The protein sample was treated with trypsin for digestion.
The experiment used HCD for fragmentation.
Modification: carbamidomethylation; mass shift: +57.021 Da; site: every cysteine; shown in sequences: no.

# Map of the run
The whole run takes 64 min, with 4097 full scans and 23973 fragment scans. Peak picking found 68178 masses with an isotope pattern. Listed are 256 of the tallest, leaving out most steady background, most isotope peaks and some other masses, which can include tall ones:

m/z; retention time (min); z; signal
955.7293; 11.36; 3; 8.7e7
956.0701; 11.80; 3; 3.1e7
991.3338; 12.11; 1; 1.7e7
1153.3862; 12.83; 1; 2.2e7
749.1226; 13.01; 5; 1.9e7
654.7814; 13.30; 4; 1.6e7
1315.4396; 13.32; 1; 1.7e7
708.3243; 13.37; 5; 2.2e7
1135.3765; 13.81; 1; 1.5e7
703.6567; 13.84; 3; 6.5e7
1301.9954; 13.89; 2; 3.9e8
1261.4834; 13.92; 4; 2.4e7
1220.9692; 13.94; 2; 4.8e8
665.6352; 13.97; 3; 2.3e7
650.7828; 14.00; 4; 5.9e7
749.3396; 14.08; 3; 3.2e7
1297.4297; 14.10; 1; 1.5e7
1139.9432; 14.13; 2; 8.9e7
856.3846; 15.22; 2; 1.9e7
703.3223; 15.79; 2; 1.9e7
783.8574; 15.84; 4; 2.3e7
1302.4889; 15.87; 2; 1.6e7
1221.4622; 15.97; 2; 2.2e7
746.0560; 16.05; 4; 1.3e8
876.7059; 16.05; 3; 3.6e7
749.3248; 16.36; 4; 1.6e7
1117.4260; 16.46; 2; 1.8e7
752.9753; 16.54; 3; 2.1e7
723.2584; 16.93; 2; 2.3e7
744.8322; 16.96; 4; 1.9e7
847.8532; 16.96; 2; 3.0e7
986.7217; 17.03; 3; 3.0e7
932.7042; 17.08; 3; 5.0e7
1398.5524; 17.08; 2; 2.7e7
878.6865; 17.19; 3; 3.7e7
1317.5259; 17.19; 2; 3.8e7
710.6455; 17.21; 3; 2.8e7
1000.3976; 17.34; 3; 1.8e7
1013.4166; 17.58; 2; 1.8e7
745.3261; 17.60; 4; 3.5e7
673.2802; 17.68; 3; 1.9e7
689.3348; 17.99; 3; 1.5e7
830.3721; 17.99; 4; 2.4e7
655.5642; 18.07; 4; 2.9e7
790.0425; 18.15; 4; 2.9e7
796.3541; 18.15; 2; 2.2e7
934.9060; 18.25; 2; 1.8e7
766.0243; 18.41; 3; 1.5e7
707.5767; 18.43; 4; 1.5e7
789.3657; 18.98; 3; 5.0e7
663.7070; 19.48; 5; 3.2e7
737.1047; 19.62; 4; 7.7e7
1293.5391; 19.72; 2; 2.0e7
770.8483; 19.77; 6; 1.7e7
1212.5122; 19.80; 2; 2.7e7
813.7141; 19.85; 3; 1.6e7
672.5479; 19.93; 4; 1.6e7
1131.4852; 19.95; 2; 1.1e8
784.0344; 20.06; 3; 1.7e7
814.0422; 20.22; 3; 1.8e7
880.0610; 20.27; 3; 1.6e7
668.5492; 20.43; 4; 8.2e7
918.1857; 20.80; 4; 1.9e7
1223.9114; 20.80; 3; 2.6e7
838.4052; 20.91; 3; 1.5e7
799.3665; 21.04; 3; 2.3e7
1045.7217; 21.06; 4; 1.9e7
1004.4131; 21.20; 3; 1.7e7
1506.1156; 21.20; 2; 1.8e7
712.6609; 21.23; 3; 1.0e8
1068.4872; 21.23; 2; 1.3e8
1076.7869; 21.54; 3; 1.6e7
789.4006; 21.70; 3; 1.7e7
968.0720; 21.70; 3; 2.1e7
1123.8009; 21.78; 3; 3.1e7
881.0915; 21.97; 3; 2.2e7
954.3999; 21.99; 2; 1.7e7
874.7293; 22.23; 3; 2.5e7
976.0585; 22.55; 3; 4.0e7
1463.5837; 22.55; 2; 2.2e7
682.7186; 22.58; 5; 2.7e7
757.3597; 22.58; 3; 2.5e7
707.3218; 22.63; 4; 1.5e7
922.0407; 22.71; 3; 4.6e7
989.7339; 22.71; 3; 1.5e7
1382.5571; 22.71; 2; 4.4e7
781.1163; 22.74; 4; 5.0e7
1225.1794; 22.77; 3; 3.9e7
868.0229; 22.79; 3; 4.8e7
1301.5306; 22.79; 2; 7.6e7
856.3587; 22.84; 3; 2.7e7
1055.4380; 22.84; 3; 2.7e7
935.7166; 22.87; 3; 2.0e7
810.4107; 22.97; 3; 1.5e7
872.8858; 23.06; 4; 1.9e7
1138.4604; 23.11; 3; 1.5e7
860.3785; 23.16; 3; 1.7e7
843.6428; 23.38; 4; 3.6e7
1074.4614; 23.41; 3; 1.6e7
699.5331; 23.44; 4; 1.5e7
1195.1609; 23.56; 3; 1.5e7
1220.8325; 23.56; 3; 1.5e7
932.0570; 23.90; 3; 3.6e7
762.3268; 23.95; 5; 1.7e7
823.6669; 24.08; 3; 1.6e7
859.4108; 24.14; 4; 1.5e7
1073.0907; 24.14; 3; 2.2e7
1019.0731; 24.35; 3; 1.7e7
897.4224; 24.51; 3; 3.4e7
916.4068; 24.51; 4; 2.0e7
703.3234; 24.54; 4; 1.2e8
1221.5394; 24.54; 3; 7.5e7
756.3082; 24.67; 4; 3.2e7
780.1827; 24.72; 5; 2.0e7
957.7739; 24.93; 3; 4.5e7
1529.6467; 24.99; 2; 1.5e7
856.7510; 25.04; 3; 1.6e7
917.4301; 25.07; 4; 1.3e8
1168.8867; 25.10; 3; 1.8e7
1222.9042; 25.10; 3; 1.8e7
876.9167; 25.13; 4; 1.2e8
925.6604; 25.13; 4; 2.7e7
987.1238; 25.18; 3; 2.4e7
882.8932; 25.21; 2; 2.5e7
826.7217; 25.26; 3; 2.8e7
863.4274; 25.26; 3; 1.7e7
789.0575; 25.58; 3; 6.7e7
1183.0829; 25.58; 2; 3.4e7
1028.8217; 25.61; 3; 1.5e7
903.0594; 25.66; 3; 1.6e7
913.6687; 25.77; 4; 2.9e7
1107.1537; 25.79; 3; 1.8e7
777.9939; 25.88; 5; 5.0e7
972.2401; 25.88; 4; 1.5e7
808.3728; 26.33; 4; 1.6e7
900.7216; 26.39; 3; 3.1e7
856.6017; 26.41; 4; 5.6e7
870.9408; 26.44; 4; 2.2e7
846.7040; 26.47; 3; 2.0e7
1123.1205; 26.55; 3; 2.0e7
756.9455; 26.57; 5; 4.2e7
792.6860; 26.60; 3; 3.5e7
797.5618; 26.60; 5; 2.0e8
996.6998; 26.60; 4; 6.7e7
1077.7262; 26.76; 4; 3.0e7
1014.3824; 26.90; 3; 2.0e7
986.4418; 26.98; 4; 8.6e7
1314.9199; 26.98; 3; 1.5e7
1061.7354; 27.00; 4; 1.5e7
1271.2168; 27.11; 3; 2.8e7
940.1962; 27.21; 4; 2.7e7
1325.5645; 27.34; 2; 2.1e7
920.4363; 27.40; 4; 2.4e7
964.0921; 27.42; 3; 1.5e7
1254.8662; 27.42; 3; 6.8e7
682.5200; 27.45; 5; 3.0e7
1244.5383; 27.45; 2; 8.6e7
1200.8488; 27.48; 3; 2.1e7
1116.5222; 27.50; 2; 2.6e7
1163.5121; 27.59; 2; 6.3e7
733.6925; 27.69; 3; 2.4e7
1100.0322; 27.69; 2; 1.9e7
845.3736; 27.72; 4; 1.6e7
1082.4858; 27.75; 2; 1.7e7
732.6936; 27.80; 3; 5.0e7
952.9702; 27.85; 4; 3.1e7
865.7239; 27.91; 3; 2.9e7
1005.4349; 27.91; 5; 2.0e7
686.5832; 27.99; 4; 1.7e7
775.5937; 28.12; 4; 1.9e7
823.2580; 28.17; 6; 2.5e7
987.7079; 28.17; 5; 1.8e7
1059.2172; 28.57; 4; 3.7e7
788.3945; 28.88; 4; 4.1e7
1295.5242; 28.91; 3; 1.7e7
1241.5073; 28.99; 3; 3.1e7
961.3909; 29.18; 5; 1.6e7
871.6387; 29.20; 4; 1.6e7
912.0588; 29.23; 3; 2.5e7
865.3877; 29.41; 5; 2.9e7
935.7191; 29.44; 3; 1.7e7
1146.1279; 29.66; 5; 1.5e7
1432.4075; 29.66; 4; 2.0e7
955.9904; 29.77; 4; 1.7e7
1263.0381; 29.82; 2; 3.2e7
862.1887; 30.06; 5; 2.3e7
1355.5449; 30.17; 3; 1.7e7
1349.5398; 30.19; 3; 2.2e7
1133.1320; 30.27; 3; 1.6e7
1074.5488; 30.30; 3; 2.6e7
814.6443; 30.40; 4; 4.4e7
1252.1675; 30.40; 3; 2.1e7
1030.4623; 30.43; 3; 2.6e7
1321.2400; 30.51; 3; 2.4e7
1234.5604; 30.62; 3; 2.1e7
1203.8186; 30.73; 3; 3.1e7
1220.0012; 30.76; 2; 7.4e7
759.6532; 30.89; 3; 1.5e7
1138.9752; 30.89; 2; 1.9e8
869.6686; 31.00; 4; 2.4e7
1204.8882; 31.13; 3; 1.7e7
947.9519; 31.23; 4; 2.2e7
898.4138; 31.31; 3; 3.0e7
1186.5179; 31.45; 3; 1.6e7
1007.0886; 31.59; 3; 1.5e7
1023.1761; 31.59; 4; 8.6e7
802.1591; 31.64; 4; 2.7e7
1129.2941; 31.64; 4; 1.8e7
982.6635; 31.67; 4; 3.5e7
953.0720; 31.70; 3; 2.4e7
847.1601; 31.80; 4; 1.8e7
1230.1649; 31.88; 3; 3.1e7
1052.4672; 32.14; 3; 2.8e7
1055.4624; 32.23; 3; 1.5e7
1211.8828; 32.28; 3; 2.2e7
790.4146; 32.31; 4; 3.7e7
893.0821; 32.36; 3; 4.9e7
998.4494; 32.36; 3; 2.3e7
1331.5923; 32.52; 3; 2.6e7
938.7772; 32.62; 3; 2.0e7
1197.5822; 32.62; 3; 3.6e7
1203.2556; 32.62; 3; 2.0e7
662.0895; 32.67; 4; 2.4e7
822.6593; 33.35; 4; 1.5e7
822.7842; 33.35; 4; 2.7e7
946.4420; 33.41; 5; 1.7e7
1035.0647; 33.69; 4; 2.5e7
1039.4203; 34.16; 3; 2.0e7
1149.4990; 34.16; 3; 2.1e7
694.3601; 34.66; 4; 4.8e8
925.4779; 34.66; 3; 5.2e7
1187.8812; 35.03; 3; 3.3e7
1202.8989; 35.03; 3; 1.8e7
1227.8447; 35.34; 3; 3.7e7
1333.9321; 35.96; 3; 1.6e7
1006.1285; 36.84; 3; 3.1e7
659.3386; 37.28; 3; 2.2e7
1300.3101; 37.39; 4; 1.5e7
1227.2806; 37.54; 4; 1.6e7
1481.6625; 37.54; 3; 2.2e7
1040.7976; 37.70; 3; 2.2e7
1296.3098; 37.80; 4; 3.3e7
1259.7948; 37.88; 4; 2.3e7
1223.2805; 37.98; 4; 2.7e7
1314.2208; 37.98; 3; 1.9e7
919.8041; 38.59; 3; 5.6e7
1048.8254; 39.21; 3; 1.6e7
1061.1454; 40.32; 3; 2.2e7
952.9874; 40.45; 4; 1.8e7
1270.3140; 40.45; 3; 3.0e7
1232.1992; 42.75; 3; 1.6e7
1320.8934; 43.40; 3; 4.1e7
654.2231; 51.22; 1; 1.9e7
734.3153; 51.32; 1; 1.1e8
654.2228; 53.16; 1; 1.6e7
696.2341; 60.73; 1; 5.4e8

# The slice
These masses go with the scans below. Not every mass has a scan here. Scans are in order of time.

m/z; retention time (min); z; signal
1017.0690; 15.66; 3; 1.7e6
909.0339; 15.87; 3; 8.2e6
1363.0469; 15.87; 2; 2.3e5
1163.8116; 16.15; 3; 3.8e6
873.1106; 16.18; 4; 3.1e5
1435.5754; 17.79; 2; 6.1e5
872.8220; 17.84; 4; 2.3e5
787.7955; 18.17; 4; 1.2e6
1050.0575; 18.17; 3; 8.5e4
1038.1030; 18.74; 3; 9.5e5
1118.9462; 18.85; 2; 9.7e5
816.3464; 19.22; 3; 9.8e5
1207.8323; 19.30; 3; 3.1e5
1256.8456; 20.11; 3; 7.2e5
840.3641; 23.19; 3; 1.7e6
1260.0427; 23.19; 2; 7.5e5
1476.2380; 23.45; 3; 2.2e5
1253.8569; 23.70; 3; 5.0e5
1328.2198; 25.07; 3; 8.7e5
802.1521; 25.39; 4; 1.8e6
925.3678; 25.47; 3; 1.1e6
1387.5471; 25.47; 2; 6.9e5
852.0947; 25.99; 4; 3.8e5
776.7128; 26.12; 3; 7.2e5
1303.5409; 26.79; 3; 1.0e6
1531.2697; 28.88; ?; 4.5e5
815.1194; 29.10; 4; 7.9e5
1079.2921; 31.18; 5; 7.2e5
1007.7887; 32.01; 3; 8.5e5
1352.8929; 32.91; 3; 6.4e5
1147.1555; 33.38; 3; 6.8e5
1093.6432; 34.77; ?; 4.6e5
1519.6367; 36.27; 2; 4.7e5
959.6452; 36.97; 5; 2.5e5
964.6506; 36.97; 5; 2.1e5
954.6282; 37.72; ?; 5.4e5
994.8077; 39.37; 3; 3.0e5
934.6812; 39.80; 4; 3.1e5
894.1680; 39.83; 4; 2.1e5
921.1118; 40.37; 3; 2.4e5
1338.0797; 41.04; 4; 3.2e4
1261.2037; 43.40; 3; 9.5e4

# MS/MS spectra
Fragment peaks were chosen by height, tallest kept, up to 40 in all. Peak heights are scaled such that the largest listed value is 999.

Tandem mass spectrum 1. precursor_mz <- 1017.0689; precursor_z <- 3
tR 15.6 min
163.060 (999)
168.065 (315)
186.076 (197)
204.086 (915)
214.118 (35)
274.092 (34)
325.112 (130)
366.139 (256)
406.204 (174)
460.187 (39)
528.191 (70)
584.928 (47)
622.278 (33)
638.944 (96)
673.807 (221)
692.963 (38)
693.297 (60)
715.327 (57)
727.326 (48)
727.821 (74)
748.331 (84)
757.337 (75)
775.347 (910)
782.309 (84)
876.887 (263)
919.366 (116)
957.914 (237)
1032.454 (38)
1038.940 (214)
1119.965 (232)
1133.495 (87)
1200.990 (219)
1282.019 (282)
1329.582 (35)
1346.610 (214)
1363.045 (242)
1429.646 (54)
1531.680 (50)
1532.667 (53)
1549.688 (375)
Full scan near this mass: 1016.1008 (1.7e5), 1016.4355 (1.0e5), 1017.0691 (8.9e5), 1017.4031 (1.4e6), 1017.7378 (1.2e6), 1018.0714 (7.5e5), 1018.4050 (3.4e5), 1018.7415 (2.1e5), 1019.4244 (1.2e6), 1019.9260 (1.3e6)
Match: N[Glycan:HexNAc2Hex8]VTLHCTDGSSR
Certainty: probable, 90%
Explained peaks:
mz,ion
168.065,HexNAc-2H2O oxonium
186.076,HexNAc-H2O oxonium
204.086,HexNAc oxonium
214.118,b_2
366.139,HexHexNAc oxonium
406.204,y_4
460.187,y_8++
528.191,Hex2HexNAc oxonium
584.928,Y2+++
622.278,y_6
638.944,Y3+++
673.807,Y0++
692.963,Y4+++
693.297,Y4+++ isotope
775.347,Y1++
782.309,y_7
876.887,Y2++
919.366,y_8
957.914,Y3++
1032.454,y_9
1038.940,Y4++
1119.965,Y5++
1133.495,y_10
1346.610,Y0
1549.688,Y1

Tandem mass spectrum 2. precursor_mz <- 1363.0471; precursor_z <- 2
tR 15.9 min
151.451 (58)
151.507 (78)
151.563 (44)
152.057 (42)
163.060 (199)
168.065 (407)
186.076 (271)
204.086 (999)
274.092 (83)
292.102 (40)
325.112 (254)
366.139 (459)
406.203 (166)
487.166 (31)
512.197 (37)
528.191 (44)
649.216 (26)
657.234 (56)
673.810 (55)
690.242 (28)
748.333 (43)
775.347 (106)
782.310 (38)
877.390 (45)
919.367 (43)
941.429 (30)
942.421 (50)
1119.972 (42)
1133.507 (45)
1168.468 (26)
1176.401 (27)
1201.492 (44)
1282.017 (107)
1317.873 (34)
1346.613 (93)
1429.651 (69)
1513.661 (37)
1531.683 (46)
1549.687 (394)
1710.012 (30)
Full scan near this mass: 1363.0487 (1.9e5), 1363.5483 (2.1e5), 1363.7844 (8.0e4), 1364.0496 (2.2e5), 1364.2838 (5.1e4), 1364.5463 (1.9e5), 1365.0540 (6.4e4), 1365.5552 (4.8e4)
Match: NVTLHCTDGSSR with an N-glycan of about 1378 Da, composition not settled
Certainty: probable, 90%
Explained peaks:
mz,ion
168.065,HexNAc-2H2O oxonium
186.076,HexNAc-H2O oxonium
204.086,HexNAc oxonium
366.139,HexHexNAc oxonium
406.203,y_4
528.191,Hex2HexNAc oxonium
673.810,Y0++
775.347,Y1++
782.310,y_7
919.367,y_8
941.429,b_8
1119.972,Y5++
1133.507,y_10
1346.613,Y0
1549.687,Y1

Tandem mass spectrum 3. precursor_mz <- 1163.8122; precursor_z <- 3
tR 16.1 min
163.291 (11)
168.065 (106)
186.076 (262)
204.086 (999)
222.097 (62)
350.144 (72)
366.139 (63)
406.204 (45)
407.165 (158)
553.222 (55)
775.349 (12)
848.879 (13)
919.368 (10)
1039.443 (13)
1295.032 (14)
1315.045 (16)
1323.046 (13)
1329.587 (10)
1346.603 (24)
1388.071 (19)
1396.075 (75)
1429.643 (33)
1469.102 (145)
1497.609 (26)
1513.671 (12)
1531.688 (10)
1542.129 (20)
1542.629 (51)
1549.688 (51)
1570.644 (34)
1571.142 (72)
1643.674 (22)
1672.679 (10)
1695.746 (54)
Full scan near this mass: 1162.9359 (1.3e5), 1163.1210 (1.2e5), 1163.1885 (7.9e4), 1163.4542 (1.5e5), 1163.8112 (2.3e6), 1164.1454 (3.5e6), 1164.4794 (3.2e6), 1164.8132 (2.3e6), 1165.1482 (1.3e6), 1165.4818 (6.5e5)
Match: none found

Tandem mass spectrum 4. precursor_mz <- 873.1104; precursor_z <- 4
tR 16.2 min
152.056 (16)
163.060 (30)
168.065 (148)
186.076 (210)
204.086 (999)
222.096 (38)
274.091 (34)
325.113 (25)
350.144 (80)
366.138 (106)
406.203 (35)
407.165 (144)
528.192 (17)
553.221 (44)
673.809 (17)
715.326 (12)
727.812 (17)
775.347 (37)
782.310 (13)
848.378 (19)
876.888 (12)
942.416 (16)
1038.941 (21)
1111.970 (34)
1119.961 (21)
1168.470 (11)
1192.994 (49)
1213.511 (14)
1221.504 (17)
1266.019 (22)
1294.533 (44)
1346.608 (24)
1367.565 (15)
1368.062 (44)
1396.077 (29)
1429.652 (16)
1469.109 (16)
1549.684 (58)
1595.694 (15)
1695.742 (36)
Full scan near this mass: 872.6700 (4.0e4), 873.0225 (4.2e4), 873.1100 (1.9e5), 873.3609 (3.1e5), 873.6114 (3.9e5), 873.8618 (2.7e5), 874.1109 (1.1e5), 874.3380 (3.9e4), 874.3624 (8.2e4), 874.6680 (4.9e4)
Match: no reliable match

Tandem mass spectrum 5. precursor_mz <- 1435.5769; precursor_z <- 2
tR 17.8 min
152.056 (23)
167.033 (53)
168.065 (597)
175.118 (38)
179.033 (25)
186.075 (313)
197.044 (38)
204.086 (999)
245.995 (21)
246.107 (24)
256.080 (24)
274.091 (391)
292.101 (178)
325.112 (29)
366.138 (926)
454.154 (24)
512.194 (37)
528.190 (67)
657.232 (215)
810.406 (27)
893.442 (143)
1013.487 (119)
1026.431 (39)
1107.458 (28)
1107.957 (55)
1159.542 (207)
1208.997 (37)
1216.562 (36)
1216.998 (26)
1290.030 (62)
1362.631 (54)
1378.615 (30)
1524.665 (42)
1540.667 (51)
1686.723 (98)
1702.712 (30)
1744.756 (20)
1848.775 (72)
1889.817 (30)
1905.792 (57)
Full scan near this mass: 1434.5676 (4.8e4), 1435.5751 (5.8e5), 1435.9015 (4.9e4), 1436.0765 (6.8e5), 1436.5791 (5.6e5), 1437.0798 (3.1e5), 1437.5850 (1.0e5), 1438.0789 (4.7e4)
Match: unidentified

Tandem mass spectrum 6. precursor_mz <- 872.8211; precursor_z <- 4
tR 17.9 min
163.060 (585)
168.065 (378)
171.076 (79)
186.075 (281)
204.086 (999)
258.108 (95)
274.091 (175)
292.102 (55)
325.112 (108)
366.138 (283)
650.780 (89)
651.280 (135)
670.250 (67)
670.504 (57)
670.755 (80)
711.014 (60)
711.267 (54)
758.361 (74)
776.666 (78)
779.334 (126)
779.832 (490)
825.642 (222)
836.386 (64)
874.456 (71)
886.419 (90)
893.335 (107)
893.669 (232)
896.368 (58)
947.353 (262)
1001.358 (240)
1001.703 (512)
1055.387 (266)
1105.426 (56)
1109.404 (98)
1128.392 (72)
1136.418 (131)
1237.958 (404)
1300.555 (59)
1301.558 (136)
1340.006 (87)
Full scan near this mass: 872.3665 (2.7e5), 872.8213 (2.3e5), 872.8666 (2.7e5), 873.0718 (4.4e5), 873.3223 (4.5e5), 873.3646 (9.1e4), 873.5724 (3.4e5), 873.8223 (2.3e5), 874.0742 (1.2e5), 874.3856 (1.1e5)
Match: unidentified

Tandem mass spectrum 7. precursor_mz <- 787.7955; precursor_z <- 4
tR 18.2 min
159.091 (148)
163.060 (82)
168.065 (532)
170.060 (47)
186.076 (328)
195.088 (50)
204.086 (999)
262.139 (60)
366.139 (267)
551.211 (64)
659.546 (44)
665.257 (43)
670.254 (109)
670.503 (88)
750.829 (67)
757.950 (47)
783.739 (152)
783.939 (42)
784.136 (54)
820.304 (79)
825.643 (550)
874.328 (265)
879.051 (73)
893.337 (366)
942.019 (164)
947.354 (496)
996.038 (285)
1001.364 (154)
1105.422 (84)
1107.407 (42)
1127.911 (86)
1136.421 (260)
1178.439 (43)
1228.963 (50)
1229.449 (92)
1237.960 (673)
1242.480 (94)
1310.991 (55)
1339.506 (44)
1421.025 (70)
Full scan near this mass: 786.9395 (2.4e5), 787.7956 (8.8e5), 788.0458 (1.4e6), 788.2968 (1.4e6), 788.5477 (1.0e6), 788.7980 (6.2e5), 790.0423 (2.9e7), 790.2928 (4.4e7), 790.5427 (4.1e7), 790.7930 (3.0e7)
Match: WGQN[Glycan:HexNAc2Hex2Fuc1]CSCHHGGYYNCEDK
Certainty: probable, 90%
Explained peaks:
mz,ion
159.091,imm(W)
168.065,HexNAc-2H2O oxonium
186.076,HexNAc-H2O oxonium
195.088,HG internal
204.086,HexNAc oxonium
262.139,y_2
366.139,HexHexNAc oxonium
551.211,y_4
665.257,y_5
670.254,Y2++++
670.503,Y2++++ isotope
757.950,Y0+++
825.643,Y1+++
874.328,Y1+Fuc+++
893.337,Y2+++
942.019,Y2+Fuc+++
947.354,Y3+++
1001.364,Y4+++
1105.422,y_9
1136.421,Y0++
1237.960,Y1++
1242.480,y_10
1310.991,Y1+Fuc++
1339.506,Y2++

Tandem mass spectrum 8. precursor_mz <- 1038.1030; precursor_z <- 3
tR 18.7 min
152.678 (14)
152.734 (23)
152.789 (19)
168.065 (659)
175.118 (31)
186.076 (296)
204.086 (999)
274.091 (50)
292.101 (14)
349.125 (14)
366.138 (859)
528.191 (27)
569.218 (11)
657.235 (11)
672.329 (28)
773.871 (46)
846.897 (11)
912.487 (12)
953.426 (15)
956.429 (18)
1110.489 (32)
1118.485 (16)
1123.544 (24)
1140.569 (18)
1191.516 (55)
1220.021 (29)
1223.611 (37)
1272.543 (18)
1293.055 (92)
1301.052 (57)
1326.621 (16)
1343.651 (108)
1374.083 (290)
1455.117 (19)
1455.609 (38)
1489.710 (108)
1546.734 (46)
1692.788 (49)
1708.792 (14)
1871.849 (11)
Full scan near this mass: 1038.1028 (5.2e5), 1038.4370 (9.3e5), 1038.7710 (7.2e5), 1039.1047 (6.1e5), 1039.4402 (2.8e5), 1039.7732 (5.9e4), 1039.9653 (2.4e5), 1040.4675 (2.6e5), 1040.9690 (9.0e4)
Match: NNHTASILDR plus an N-glycan near 1972 Da; its composition is open
Certainty: probable, 90%
Explained peaks:
mz,ion
168.065,HexNAc-2H2O oxonium
175.118,y_1
186.076,HexNAc-H2O oxonium
204.086,HexNAc oxonium
349.125,b_3-NH3
366.138,HexHexNAc oxonium
528.191,Hex2HexNAc oxonium
672.329,Y1++
773.871,Y2++
846.897,Y2+Fuc++
912.487,y_8
1140.569,Y0
1343.651,Y1
1489.710,Y1+Fuc
1546.734,Y2
1692.788,Y2+Fuc
1708.792,Y3

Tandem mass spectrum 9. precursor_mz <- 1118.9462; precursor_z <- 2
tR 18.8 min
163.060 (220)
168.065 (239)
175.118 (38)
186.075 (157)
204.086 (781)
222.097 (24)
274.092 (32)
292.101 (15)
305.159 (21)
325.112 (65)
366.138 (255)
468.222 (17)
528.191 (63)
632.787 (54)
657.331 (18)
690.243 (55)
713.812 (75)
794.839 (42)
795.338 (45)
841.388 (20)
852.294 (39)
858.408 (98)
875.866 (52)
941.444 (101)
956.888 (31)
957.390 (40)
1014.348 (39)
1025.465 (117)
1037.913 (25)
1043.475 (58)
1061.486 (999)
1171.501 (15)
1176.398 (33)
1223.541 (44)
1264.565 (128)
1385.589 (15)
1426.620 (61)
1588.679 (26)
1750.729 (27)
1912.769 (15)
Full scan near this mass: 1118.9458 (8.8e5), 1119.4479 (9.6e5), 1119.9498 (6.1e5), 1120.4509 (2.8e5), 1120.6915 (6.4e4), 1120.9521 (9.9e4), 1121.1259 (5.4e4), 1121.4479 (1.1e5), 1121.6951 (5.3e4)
Match: NSTAYFR with an N-glycan of about 1378 Da, composition not settled
Certainty: probable, 90%
Explained peaks:
mz,ion
168.065,HexNAc-2H2O oxonium
175.118,y_1
186.075,HexNAc-H2O oxonium
204.086,HexNAc oxonium
305.159,y_2-NH3
366.138,HexHexNAc oxonium
468.222,y_3-NH3
528.191,Hex2HexNAc oxonium
632.787,Y2++
657.331,y_5
713.812,Y3++
794.839,Y4++
795.338,Y4++ isotope
858.408,Y0
875.866,Y5++
1061.486,Y1
1264.565,Y2
1426.620,Y3
1588.679,Y4
1750.729,Y5

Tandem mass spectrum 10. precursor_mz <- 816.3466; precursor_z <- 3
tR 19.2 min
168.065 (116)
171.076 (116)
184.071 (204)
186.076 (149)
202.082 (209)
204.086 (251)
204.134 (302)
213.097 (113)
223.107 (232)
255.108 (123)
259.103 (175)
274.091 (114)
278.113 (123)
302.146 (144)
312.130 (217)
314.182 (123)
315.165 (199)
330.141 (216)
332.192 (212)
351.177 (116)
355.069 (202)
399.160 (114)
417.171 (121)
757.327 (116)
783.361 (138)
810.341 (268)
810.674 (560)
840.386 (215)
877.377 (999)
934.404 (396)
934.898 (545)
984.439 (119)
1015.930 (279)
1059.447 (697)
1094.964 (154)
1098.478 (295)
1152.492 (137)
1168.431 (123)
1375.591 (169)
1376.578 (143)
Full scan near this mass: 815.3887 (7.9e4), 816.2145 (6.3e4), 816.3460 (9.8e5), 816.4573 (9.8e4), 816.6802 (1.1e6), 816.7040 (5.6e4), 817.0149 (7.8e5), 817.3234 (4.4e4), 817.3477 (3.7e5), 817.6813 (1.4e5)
Match: GSGGASYNPGSHGGYGGGSGGGSSYQGK
Certainty: probable, 90%
Explained peaks:
mz,ion
184.071,b_3-H2O
202.082,b_3
204.134,y_2
259.103,b_4
278.113,YN internal
302.146,a_5
312.130,b_5-H2O
314.182,y_3-H2O
315.165,y_3-NH3
330.141,b_5
332.192,y_3
399.160,b_6-H2O
417.171,b_6
783.361,y_8
810.341,parent-H2O+++
810.674,parent-NH3+++
840.386,y_9
877.377,y_20++
934.404,y_21++
934.898,y_21++ isotope
984.439,y_11
1015.930,y_22++
1059.447,y_23++
1094.964,y_24++
1098.478,y_13
1375.591,y_16

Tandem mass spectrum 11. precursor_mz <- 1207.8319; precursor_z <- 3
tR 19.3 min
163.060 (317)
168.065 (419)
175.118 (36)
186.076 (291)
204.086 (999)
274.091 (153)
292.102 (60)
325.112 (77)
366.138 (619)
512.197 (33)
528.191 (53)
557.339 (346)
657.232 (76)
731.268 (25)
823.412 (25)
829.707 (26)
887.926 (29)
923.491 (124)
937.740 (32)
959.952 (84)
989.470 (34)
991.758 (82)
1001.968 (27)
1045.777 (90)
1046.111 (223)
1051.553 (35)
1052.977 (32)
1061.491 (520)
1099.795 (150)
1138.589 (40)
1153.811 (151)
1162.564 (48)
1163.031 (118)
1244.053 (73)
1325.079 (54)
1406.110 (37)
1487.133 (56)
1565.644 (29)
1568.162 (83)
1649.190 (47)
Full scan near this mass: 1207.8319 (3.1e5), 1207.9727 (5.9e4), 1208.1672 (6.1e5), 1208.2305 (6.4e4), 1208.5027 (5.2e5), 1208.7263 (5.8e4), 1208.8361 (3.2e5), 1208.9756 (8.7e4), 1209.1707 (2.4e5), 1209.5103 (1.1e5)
Match: GSPGNGSSHSGAPGPDPTLAR, glycosylated (about 1703 Da of glycan, composition uncertain)
Certainty: probable, 90%
Explained peaks:
mz,ion
168.065,HexNAc-2H2O oxonium
175.118,y_1
186.076,HexNAc-H2O oxonium
204.086,HexNAc oxonium
366.138,HexHexNAc oxonium
528.191,Hex2HexNAc oxonium
557.339,y_5
829.707,Y3+++
887.926,y_19++
923.491,y_9
937.740,Y5+++
959.952,Y0++
1051.553,y_11
1061.491,Y1++
1138.589,y_12
1163.031,Y2++
1244.053,Y3++
1325.079,Y4++
1406.110,Y5++

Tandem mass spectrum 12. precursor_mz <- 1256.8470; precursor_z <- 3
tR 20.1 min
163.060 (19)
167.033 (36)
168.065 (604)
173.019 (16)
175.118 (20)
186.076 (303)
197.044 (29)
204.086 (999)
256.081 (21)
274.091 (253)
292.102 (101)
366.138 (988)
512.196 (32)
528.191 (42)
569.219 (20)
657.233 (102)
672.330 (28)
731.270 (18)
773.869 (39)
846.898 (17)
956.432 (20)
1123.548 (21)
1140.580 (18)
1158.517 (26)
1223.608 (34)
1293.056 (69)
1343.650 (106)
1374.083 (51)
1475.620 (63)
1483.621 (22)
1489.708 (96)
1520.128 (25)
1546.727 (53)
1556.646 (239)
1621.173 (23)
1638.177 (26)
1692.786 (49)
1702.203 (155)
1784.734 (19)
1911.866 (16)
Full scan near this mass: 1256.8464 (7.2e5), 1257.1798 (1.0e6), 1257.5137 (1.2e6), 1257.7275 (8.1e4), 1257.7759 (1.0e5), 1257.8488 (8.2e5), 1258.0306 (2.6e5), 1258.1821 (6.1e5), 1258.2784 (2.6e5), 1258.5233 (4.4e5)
Match: no reliable match

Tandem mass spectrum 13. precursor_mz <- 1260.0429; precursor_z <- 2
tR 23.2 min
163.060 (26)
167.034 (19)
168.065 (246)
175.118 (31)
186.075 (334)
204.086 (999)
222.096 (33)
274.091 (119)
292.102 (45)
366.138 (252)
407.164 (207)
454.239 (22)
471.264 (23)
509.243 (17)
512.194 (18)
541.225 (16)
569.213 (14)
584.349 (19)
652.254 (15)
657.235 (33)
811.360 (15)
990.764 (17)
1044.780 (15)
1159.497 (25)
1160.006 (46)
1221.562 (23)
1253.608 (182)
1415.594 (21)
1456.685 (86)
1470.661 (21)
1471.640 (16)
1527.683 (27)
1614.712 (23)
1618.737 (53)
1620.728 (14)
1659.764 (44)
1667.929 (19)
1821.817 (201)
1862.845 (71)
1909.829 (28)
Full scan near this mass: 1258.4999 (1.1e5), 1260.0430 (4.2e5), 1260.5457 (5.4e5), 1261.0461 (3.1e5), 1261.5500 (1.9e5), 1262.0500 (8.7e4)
Match: NSPGSGQNYSGPPSSYQSSQGGYGR
Certainty: probable, 90%
Explained peaks:
mz,ion
175.118,y_1
509.243,y_5
811.360,y_8
1159.497,y_23++
1160.006,y_23++ isotope
1470.661,y_14
1527.683,y_15
1614.712,y_16

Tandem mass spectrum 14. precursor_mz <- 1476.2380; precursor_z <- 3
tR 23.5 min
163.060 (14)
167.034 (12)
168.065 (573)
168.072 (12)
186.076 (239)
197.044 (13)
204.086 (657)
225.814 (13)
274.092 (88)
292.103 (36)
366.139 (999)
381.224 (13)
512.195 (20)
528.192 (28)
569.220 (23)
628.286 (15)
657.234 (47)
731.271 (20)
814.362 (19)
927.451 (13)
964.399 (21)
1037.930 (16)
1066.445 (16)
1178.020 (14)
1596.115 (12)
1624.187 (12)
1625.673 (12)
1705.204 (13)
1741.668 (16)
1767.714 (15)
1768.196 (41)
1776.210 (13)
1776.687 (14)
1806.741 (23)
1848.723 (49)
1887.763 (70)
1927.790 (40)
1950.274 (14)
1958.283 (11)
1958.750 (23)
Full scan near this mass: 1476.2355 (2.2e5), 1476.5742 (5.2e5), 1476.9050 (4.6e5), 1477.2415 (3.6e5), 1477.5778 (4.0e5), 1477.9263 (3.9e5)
Match: none found

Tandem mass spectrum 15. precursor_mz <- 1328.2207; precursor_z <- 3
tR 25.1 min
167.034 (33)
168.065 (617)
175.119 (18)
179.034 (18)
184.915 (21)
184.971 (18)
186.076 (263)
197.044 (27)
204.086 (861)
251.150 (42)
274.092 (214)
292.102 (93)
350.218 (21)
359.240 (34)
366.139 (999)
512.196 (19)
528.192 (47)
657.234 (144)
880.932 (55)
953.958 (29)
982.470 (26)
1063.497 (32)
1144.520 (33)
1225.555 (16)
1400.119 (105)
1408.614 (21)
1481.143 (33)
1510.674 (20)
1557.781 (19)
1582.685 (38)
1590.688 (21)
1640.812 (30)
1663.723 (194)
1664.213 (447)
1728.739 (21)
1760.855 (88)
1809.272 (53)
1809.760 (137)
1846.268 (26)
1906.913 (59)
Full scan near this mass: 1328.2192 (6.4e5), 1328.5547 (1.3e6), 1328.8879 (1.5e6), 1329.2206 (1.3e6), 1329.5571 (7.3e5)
Match: LHVGNYN[Glycan:HexNAc5Hex6Fuc1NeuAc1]GTAGDALR
Certainty: probable, 90%
Explained peaks:
mz,ion
168.065,HexNAc-2H2O oxonium
175.119,y_1
186.076,HexNAc-H2O oxonium
204.086,HexNAc oxonium
251.150,b_2
274.092,NeuAc-H2O oxonium
292.102,NeuAc oxonium
350.218,b_3
359.240,y_3
366.139,HexHexNAc oxonium
512.196,HexHexNAcFuc oxonium
528.192,Hex2HexNAc oxonium
657.234,HexHexNAcNeuAc oxonium
880.932,Y1++
953.958,Y1+Fuc++
982.470,Y2++
1063.497,Y3++
1144.520,Y4++
1225.555,Y5++
1557.781,Y0
1760.855,Y1
1906.913,Y1+Fuc

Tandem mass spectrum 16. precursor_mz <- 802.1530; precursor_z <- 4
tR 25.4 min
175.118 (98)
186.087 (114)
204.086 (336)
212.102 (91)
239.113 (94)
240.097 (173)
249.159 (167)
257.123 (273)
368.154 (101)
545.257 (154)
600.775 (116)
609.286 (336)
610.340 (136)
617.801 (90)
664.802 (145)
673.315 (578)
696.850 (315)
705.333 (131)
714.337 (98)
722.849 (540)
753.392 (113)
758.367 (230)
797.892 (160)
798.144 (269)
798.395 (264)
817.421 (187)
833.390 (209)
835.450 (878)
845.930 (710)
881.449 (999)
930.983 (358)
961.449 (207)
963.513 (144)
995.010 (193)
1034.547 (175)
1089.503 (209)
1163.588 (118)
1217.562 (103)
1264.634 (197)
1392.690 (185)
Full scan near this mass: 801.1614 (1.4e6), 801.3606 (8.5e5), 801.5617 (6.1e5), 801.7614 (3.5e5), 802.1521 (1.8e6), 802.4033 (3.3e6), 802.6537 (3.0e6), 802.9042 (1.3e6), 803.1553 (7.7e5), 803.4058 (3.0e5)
Match: LYQHYQQQQQVAGGALGATEAQPQGHLQR
Certainty: confident, 99%
Explained peaks:
mz,ion
175.118,y_1
186.087,QG internal
249.159,a_2
257.123,QQ internal
545.257,b_8++
600.775,b_9-NH3++
609.286,b_9++
610.340,y_5
664.802,b_10-NH3++
673.315,b_10++
696.850,y_13++
705.333,b_5
714.337,b_11-NH3++
722.849,b_11++
753.392,y_14++
758.367,b_12++
797.892,parent-NH3++++
798.144,parent-NH3++++ isotope
798.395,parent-NH3++++ 2nd isotope
817.421,y_16++
833.390,b_6
835.450,y_7
845.930,y_17++
881.449,y_18++
930.983,y_19++
961.449,b_7
963.513,y_8
995.010,y_20++
1034.547,y_9
1089.503,b_8
1163.588,y_10
1217.562,b_9
1264.634,y_11
1392.690,y_13

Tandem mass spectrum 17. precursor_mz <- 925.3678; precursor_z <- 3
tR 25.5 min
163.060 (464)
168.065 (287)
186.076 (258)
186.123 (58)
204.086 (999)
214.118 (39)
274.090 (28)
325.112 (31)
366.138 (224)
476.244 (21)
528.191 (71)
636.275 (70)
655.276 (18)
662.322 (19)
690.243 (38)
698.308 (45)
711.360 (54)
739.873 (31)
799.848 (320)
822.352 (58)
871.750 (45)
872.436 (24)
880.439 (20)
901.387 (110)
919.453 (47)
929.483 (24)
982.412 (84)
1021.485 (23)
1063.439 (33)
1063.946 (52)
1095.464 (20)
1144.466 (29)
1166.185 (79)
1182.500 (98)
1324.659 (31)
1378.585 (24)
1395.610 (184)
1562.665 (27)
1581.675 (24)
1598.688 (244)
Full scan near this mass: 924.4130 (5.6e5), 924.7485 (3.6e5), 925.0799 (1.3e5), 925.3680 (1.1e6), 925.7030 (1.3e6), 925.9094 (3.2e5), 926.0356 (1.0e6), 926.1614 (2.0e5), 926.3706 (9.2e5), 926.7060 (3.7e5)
Match: N[Glycan:HexNAc2Hex6]VSCLWCNTNK
Certainty: probable, 90%
Explained peaks:
mz,ion
168.065,HexNAc-2H2O oxonium
186.076,HexNAc-H2O oxonium
186.123,a_2
204.086,HexNAc oxonium
214.118,b_2
366.138,HexHexNAc oxonium
476.244,y_4
528.191,Hex2HexNAc oxonium
636.275,y_5
655.276,Y3+++
698.308,Y0++
799.848,Y1++
822.352,y_6
901.387,Y2++
982.412,Y3++
1063.439,Y4++
1063.946,Y4++ isotope
1095.464,y_8
1144.466,Y5++
1182.500,y_9
1395.610,Y0
1598.688,Y1

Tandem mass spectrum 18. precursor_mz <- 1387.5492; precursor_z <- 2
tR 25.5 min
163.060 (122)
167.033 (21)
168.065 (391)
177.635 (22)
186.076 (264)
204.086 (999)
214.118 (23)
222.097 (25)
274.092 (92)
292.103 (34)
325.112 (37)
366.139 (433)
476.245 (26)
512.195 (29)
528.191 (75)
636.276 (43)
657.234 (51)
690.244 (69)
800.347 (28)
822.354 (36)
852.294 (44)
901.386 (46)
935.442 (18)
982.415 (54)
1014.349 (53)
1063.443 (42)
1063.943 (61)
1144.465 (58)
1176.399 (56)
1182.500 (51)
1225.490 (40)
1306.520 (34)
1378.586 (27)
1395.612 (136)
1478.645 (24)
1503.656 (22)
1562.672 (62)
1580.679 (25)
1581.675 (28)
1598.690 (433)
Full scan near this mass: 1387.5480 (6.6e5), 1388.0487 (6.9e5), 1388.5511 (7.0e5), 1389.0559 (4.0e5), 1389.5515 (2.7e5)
Match: NVSCLWCNTNK with an N-glycan of about 1378 Da, composition not settled
Certainty: probable, 90%
Explained peaks:
mz,ion
168.065,HexNAc-2H2O oxonium
186.076,HexNAc-H2O oxonium
204.086,HexNAc oxonium
214.118,b_2
366.139,HexHexNAc oxonium
476.245,y_4
528.191,Hex2HexNAc oxonium
636.276,y_5
822.354,y_6
901.386,Y2++
935.442,y_7
982.415,Y3++
1063.443,Y4++
1063.943,Y4++ isotope
1144.465,Y5++
1182.500,y_9
1395.612,Y0
1598.690,Y1

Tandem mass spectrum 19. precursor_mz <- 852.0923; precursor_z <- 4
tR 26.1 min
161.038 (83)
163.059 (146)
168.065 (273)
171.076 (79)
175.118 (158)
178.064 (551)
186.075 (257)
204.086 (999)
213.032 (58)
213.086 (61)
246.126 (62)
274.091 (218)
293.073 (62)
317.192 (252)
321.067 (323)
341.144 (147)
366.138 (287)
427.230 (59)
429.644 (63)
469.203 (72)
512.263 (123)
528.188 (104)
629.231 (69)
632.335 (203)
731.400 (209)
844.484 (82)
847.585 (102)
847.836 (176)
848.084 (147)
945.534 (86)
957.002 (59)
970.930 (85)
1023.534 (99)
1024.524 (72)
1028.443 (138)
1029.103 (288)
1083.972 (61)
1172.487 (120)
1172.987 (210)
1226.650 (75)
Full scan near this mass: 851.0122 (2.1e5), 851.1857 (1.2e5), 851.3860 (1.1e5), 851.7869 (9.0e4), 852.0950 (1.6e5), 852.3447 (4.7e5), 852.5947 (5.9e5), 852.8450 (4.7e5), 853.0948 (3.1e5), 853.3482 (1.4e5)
Match: CCPDQQCICQDCCQEHSGHTIVSLDAAR
Certainty: probable, 90%
Explained peaks:
mz,ion
175.118,y_1
293.073,a_2
317.192,y_3
321.067,b_2
341.144,PDQ internal
469.203,PDQQ internal
629.231,PDQQC internal
632.335,y_6
731.400,y_7
844.484,y_8
847.585,parent-H2O++++
847.836,parent-NH3++++
848.084,parent-NH3++++ isotope
945.534,y_9
970.930,y_17++
1028.443,y_18++
1029.103,y_26+++
1083.972,y_19-NH3++
1172.487,y_20++
1172.987,y_20++ isotope
1226.650,y_12

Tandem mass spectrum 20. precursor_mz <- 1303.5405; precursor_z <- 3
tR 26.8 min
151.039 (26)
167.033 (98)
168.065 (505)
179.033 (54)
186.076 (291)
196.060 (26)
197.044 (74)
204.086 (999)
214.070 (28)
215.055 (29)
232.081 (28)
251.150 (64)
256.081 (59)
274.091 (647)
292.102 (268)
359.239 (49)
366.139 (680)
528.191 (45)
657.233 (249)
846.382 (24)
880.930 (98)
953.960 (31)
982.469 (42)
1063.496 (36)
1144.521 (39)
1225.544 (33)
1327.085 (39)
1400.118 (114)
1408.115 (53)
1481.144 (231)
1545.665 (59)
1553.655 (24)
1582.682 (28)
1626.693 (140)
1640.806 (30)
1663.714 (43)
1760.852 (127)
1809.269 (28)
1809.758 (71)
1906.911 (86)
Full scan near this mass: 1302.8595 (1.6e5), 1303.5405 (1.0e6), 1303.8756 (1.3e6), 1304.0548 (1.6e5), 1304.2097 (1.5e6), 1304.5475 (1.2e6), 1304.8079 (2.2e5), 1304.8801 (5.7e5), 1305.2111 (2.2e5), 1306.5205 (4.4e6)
Match: not identified

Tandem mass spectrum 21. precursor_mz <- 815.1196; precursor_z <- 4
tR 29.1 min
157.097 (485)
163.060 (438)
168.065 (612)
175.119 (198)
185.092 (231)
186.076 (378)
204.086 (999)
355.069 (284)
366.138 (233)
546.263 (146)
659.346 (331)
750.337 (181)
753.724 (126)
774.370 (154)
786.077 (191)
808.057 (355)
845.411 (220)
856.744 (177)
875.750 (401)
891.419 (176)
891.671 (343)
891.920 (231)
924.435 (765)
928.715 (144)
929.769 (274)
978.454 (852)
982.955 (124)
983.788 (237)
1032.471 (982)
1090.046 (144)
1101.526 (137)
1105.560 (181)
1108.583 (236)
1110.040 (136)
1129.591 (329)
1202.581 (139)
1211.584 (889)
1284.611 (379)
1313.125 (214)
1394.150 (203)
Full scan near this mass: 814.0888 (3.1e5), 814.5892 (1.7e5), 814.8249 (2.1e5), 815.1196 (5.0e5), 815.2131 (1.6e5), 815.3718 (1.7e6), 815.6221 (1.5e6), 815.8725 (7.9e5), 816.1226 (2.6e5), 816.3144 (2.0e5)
Match: EDVYRN[Glycan:HexNAc2Hex3Fuc1]HSIFLADINQER
Certainty: probable, 90%
Explained peaks:
mz,ion
168.065,HexNAc-2H2O oxonium
175.119,y_1
186.076,HexNAc-H2O oxonium
204.086,HexNAc oxonium
366.138,HexHexNAc oxonium
546.263,y_4
659.346,y_5
774.370,y_6
808.057,Y1+++
845.411,y_7
856.744,Y1+Fuc+++
875.750,Y2+++
924.435,Y2+Fuc+++
929.769,Y3+++
983.788,Y4+++
1105.560,y_9
1110.040,Y0++
1211.584,Y1++
1284.611,Y1+Fuc++
1313.125,Y2++
1394.150,Y3++

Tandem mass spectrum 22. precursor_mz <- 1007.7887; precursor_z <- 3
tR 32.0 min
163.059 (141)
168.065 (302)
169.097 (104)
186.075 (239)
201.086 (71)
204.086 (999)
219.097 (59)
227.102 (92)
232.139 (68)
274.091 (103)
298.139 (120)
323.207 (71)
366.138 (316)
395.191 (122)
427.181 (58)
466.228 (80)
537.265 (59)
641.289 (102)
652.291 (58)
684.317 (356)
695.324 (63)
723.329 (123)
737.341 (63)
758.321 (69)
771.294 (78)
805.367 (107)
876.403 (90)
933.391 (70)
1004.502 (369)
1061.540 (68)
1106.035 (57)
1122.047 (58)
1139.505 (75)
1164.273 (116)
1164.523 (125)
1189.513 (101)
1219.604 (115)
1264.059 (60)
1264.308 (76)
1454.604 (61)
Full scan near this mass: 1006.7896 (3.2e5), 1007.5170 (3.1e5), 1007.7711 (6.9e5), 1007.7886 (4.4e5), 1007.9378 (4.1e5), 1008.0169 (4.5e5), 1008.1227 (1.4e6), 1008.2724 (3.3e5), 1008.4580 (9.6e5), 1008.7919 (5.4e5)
Match: not identified

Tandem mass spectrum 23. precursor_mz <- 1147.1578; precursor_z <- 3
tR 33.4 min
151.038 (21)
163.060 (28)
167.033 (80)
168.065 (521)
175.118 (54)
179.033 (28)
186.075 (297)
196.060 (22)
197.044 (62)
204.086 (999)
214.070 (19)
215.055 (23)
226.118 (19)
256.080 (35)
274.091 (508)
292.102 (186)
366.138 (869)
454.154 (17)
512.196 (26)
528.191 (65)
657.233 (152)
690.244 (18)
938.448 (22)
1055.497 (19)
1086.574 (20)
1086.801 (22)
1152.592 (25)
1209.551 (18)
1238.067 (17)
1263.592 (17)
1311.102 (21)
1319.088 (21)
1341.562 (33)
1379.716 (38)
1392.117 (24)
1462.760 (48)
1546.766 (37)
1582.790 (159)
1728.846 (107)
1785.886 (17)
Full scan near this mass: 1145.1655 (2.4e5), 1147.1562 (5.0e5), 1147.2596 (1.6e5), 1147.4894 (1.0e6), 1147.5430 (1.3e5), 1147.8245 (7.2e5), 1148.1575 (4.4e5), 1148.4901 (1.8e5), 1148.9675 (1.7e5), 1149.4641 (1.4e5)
Match: N[Glycan:HexNAc4Hex5Fuc1NeuAc1]ITLAYTLEADR
Certainty: probable, 90%
Explained peaks:
mz,ion
168.065,HexNAc-2H2O oxonium
175.118,y_1
186.075,HexNAc-H2O oxonium
204.086,HexNAc oxonium
274.091,NeuAc-H2O oxonium
292.102,NeuAc oxonium
366.138,HexHexNAc oxonium
512.196,HexHexNAcFuc oxonium
528.191,Hex2HexNAc oxonium
657.233,HexHexNAcNeuAc oxonium
938.448,y_8
1055.497,Y4++
1152.592,y_10
1379.716,Y0
1582.790,Y1
1728.846,Y1+Fuc
1785.886,Y2

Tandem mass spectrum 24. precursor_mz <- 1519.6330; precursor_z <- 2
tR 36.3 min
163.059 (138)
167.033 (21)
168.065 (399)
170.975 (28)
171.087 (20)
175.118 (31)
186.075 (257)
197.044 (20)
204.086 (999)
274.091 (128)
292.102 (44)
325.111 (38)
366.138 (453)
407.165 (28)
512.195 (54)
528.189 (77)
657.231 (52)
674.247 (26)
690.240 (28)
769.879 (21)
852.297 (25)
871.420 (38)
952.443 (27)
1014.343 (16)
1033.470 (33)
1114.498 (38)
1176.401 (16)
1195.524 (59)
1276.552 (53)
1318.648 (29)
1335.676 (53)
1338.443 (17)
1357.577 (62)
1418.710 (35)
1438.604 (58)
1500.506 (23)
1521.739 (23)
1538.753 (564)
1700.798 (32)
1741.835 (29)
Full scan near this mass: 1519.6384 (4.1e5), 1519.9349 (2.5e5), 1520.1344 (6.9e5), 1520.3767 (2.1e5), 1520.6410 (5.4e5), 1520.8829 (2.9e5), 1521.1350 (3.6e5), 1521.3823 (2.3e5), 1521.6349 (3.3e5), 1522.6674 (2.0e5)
Match: no peptide assigned

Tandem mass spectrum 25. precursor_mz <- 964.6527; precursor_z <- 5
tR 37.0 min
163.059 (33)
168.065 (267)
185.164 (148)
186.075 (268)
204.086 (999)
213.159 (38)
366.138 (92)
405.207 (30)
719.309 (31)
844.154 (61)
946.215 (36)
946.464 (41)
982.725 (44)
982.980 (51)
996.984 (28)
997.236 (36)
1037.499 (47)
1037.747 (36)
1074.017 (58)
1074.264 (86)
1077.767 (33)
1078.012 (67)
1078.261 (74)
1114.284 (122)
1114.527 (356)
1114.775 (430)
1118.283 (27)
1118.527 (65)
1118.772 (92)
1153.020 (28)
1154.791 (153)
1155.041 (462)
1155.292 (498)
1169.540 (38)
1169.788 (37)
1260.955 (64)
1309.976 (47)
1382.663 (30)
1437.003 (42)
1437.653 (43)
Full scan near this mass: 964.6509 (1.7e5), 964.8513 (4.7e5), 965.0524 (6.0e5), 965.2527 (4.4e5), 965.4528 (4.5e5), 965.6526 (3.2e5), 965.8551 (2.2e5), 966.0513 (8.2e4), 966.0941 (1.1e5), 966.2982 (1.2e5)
Match: unidentified

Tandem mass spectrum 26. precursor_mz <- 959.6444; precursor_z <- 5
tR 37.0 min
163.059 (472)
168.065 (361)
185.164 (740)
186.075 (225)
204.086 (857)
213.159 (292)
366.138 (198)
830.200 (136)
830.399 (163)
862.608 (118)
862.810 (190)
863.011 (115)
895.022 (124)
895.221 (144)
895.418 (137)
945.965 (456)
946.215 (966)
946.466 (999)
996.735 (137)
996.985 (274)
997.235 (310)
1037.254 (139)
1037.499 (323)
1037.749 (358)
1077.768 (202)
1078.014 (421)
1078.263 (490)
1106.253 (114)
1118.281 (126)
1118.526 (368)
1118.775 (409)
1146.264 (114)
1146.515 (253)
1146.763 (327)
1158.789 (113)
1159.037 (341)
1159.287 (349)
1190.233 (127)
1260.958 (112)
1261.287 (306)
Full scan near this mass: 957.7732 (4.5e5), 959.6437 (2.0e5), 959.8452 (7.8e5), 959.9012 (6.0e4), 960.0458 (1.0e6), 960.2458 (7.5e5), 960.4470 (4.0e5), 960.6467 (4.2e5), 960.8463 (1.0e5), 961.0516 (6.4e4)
Match: none found

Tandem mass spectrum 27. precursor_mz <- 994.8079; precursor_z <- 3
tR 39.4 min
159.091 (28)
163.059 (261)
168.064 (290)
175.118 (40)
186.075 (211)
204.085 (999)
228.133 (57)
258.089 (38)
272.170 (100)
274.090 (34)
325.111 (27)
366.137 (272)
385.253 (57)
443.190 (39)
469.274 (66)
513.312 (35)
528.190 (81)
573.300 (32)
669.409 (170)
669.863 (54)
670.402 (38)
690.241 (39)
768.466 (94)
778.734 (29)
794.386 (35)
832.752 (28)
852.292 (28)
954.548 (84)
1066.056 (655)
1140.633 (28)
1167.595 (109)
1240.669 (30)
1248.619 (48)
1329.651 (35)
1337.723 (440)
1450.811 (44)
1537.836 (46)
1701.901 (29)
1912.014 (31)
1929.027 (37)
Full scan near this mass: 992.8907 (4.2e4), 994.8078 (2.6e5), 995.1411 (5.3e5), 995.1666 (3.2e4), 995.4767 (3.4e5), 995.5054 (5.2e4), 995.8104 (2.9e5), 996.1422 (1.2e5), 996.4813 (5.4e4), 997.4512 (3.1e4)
Match: LN[Glycan:HexNAc2Hex4]YSLPTGQWVGVQLPR
Certainty: probable, 90%
Explained peaks:
mz,ion
159.091,imm(W)
168.064,HexNAc-2H2O oxonium
175.118,y_1
186.075,HexNAc-H2O oxonium
204.085,HexNAc oxonium
228.133,b_2
272.170,y_2
366.137,HexHexNAc oxonium
385.253,y_3
513.312,y_4
528.190,Hex2HexNAc oxonium
573.300,b_5-H2O
669.409,y_6
768.466,y_7
778.734,Y2+++
832.752,Y3+++
954.548,y_8
1066.056,Y1++
1167.595,Y2++
1240.669,y_11
1248.619,Y3++
1329.651,Y4++
1337.723,y_12
1450.811,y_13
1537.836,y_14

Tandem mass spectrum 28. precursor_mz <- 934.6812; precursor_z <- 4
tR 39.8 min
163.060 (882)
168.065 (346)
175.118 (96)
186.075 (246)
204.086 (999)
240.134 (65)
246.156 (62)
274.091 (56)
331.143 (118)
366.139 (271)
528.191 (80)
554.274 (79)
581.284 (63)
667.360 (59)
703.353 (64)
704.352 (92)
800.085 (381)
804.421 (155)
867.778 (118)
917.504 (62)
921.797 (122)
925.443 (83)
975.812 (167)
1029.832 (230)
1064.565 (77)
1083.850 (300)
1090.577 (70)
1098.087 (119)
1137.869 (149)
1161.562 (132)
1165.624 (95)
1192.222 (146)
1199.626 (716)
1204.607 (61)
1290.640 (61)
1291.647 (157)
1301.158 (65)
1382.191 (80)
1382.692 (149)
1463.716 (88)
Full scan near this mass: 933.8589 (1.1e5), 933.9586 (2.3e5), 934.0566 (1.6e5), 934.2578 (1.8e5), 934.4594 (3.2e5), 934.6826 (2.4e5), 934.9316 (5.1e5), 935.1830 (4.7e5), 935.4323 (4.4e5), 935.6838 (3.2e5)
Match: LGSFEGLVNLTFIHLQHNR plus an N-glycan near 1541 Da; its composition is open
Certainty: probable, 90%
Explained peaks:
mz,ion
168.065,HexNAc-2H2O oxonium
175.118,y_1
186.075,HexNAc-H2O oxonium
204.086,HexNAc oxonium
240.134,b_3-H2O
366.139,HexHexNAc oxonium
528.191,Hex2HexNAc oxonium
554.274,y_4
667.360,y_5
704.352,b_7
800.085,Y1+++
804.421,y_6
867.778,Y2+++
917.504,y_7
921.797,Y3+++
975.812,Y4+++
1029.832,Y5+++
1064.565,y_8
1098.087,Y0++
1165.624,y_9
1199.626,Y1++
1301.158,Y2++
1382.191,Y3++
1382.692,Y3++ isotope

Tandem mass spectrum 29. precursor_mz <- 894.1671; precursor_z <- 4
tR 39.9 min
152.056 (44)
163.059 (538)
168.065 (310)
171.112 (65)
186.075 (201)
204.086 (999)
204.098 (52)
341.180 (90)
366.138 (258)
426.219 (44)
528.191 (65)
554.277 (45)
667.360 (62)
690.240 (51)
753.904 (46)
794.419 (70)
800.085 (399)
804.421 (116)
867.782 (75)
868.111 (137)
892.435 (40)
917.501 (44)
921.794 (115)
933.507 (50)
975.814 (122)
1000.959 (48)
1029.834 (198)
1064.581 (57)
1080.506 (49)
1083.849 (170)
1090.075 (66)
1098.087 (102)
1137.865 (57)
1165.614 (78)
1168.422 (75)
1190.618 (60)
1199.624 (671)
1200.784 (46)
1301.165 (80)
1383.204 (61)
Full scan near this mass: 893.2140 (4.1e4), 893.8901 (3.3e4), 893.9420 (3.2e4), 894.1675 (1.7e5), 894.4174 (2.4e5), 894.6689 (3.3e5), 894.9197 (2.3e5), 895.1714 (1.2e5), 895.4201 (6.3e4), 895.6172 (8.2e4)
Match: LGSFEGLVN[Glycan:HexNAc2Hex6]LTFIHLQHNR
Certainty: probable, 90%
Explained peaks:
mz,ion
168.065,HexNAc-2H2O oxonium
171.112,b_2
186.075,HexNAc-H2O oxonium
204.086,HexNAc oxonium
366.138,HexHexNAc oxonium
426.219,y_3
528.191,Hex2HexNAc oxonium
554.277,y_4
667.360,y_5
800.085,Y1+++
804.421,y_6
867.782,Y2+++
868.111,Y2+++ isotope
917.501,y_7
921.794,Y3+++
975.814,Y4+++
1029.834,Y5+++
1098.087,Y0++
1165.614,y_9
1199.624,Y1++
1301.165,Y2++

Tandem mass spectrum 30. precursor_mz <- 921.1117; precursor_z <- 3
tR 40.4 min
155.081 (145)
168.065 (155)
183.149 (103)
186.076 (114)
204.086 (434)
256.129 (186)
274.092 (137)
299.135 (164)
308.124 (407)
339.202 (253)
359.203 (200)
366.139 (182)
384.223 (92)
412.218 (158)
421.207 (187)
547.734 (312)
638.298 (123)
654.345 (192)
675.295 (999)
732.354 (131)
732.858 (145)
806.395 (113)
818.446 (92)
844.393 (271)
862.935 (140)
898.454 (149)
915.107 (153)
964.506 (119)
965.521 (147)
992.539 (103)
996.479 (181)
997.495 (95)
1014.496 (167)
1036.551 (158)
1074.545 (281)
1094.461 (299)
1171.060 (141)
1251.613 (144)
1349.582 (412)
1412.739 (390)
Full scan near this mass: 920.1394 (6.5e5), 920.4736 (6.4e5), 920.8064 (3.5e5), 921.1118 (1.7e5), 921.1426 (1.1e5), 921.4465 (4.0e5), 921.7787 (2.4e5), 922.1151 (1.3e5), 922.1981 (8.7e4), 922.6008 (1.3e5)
Match: SGYIPSNILEPLQPGTPGTQGQS[Phospho]PSR
Certainty: possible, 55%
Also possible: something else [possible, 45%]
Explained peaks:
mz,ion
155.081,PG internal
256.129,PGT internal
299.135,PSN internal
308.124,b_3
339.202,PLQ internal
359.203,y_3
412.218,IPSN internal
421.207,b_4
547.734,y_10++
654.345,PSNILE internal
675.295,y_13++
844.393,y_16++
915.107,parent-H2O+++
996.479,y_10-H3PO4
1074.545,b_10
1094.461,y_10
1171.060,y_22++
1251.613,y_13-H3PO4
1349.582,y_13
1412.739,b_13

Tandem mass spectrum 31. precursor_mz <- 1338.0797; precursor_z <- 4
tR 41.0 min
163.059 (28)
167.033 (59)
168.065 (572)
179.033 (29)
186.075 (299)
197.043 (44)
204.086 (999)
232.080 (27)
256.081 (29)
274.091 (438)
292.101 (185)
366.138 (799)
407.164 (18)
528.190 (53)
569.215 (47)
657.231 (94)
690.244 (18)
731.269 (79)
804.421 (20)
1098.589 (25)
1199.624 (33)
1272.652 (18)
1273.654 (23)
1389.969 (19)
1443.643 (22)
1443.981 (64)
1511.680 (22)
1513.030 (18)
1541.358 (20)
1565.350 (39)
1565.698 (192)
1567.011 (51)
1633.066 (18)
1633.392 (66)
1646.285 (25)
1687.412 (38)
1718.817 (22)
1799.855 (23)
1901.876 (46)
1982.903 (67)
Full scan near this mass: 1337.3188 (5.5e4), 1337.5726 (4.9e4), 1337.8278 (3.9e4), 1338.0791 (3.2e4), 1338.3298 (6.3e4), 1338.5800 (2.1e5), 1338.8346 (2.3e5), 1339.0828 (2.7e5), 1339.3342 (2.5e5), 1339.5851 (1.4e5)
Match: no peptide assigned

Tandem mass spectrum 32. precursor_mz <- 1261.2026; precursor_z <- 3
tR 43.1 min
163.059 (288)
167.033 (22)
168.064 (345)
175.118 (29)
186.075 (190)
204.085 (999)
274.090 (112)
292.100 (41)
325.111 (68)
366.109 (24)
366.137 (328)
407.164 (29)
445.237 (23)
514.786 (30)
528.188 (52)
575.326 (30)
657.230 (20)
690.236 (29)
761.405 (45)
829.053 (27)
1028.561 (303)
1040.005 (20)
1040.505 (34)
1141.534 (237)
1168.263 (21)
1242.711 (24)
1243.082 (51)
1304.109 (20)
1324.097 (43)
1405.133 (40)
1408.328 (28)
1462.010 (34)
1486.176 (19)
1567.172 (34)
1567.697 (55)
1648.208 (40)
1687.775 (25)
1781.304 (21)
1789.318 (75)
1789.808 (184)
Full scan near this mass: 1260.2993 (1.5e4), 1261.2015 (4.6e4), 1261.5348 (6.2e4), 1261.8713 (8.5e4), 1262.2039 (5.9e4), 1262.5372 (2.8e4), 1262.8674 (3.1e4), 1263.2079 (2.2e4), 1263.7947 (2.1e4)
Match: TGYSGPNCTIPGLWTWLR carrying about 1703 Da of N-glycan of unsettled composition
Certainty: probable, 90%
Explained peaks:
mz,ion
168.064,HexNAc-2H2O oxonium
175.118,y_1
186.075,HexNAc-H2O oxonium
204.085,HexNAc oxonium
366.137,HexHexNAc oxonium
514.786,y_8++
528.188,Hex2HexNAc oxonium
575.326,y_4
761.405,y_5
829.053,Y2+++
1028.561,y_8
1040.005,Y0++
1040.505,Y0++ isotope
1141.534,Y1++
1243.082,Y2++
1324.097,Y3++
1405.133,Y4++

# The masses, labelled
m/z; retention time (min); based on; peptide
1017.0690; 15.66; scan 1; N[Glycan:HexNAc2Hex8]VTLHCTDGSSR
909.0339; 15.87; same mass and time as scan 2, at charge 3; NVTLHCTDGSSR, glycosylated (about 1378 Da of glycan, composition uncertain)
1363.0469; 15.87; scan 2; NVTLHCTDGSSR, glycosylated (about 1378 Da of glycan, composition uncertain)
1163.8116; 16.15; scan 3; no label
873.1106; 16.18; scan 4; no label
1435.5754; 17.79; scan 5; no label
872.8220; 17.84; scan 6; no label
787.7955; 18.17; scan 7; WGQN[Glycan:HexNAc2Hex2Fuc1]CSCHHGGYYNCEDK
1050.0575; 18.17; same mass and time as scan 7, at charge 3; WGQN[Glycan:HexNAc2Hex2Fuc1]CSCHHGGYYNCEDK
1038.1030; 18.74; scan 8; NNHTASILDR carrying about 1972 Da of N-glycan of unsettled composition
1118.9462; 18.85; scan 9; NSTAYFR, glycosylated (about 1378 Da of glycan, composition uncertain)
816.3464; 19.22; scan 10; GSGGASYNPGSHGGYGGGSGGGSSYQGK
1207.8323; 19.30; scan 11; GSPGNGSSHSGAPGPDPTLAR, glycosylated (about 1703 Da of glycan, composition uncertain)
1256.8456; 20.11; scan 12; no label
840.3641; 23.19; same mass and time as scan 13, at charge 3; NSPGSGQNYSGPPSSYQSSQGGYGR
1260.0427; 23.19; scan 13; NSPGSGQNYSGPPSSYQSSQGGYGR
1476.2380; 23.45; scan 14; no label
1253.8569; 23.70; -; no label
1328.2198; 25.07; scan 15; LHVGNYN[Glycan:HexNAc5Hex6Fuc1NeuAc1]GTAGDALR
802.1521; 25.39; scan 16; LYQHYQQQQQVAGGALGATEAQPQGHLQR
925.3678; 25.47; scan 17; N[Glycan:HexNAc2Hex6]VSCLWCNTNK
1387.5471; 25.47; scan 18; NVSCLWCNTNK plus an N-glycan near 1378 Da; its composition is open
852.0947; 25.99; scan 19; CCPDQQCICQDCCQEHSGHTIVSLDAAR
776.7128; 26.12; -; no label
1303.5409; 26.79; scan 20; no label
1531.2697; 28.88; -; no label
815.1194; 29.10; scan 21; EDVYRN[Glycan:HexNAc2Hex3Fuc1]HSIFLADINQER
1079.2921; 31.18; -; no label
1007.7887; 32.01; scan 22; no label
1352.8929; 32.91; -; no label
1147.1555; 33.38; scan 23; N[Glycan:HexNAc4Hex5Fuc1NeuAc1]ITLAYTLEADR
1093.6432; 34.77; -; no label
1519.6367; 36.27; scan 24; no label
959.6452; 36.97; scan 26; no label
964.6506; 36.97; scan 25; no label
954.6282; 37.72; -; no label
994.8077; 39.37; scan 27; LN[Glycan:HexNAc2Hex4]YSLPTGQWVGVQLPR
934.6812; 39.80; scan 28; LGSFEGLVNLTFIHLQHNR with an N-glycan of about 1541 Da, composition not settled
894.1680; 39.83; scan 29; LGSFEGLVN[Glycan:HexNAc2Hex6]LTFIHLQHNR
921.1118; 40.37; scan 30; SGYIPSNILEPLQPGTPGTQGQS[Phospho]PSR (uncertain)
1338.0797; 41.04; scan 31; no label
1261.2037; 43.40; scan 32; TGYSGPNCTIPGLWTWLR, glycosylated (about 1703 Da of glycan, composition uncertain)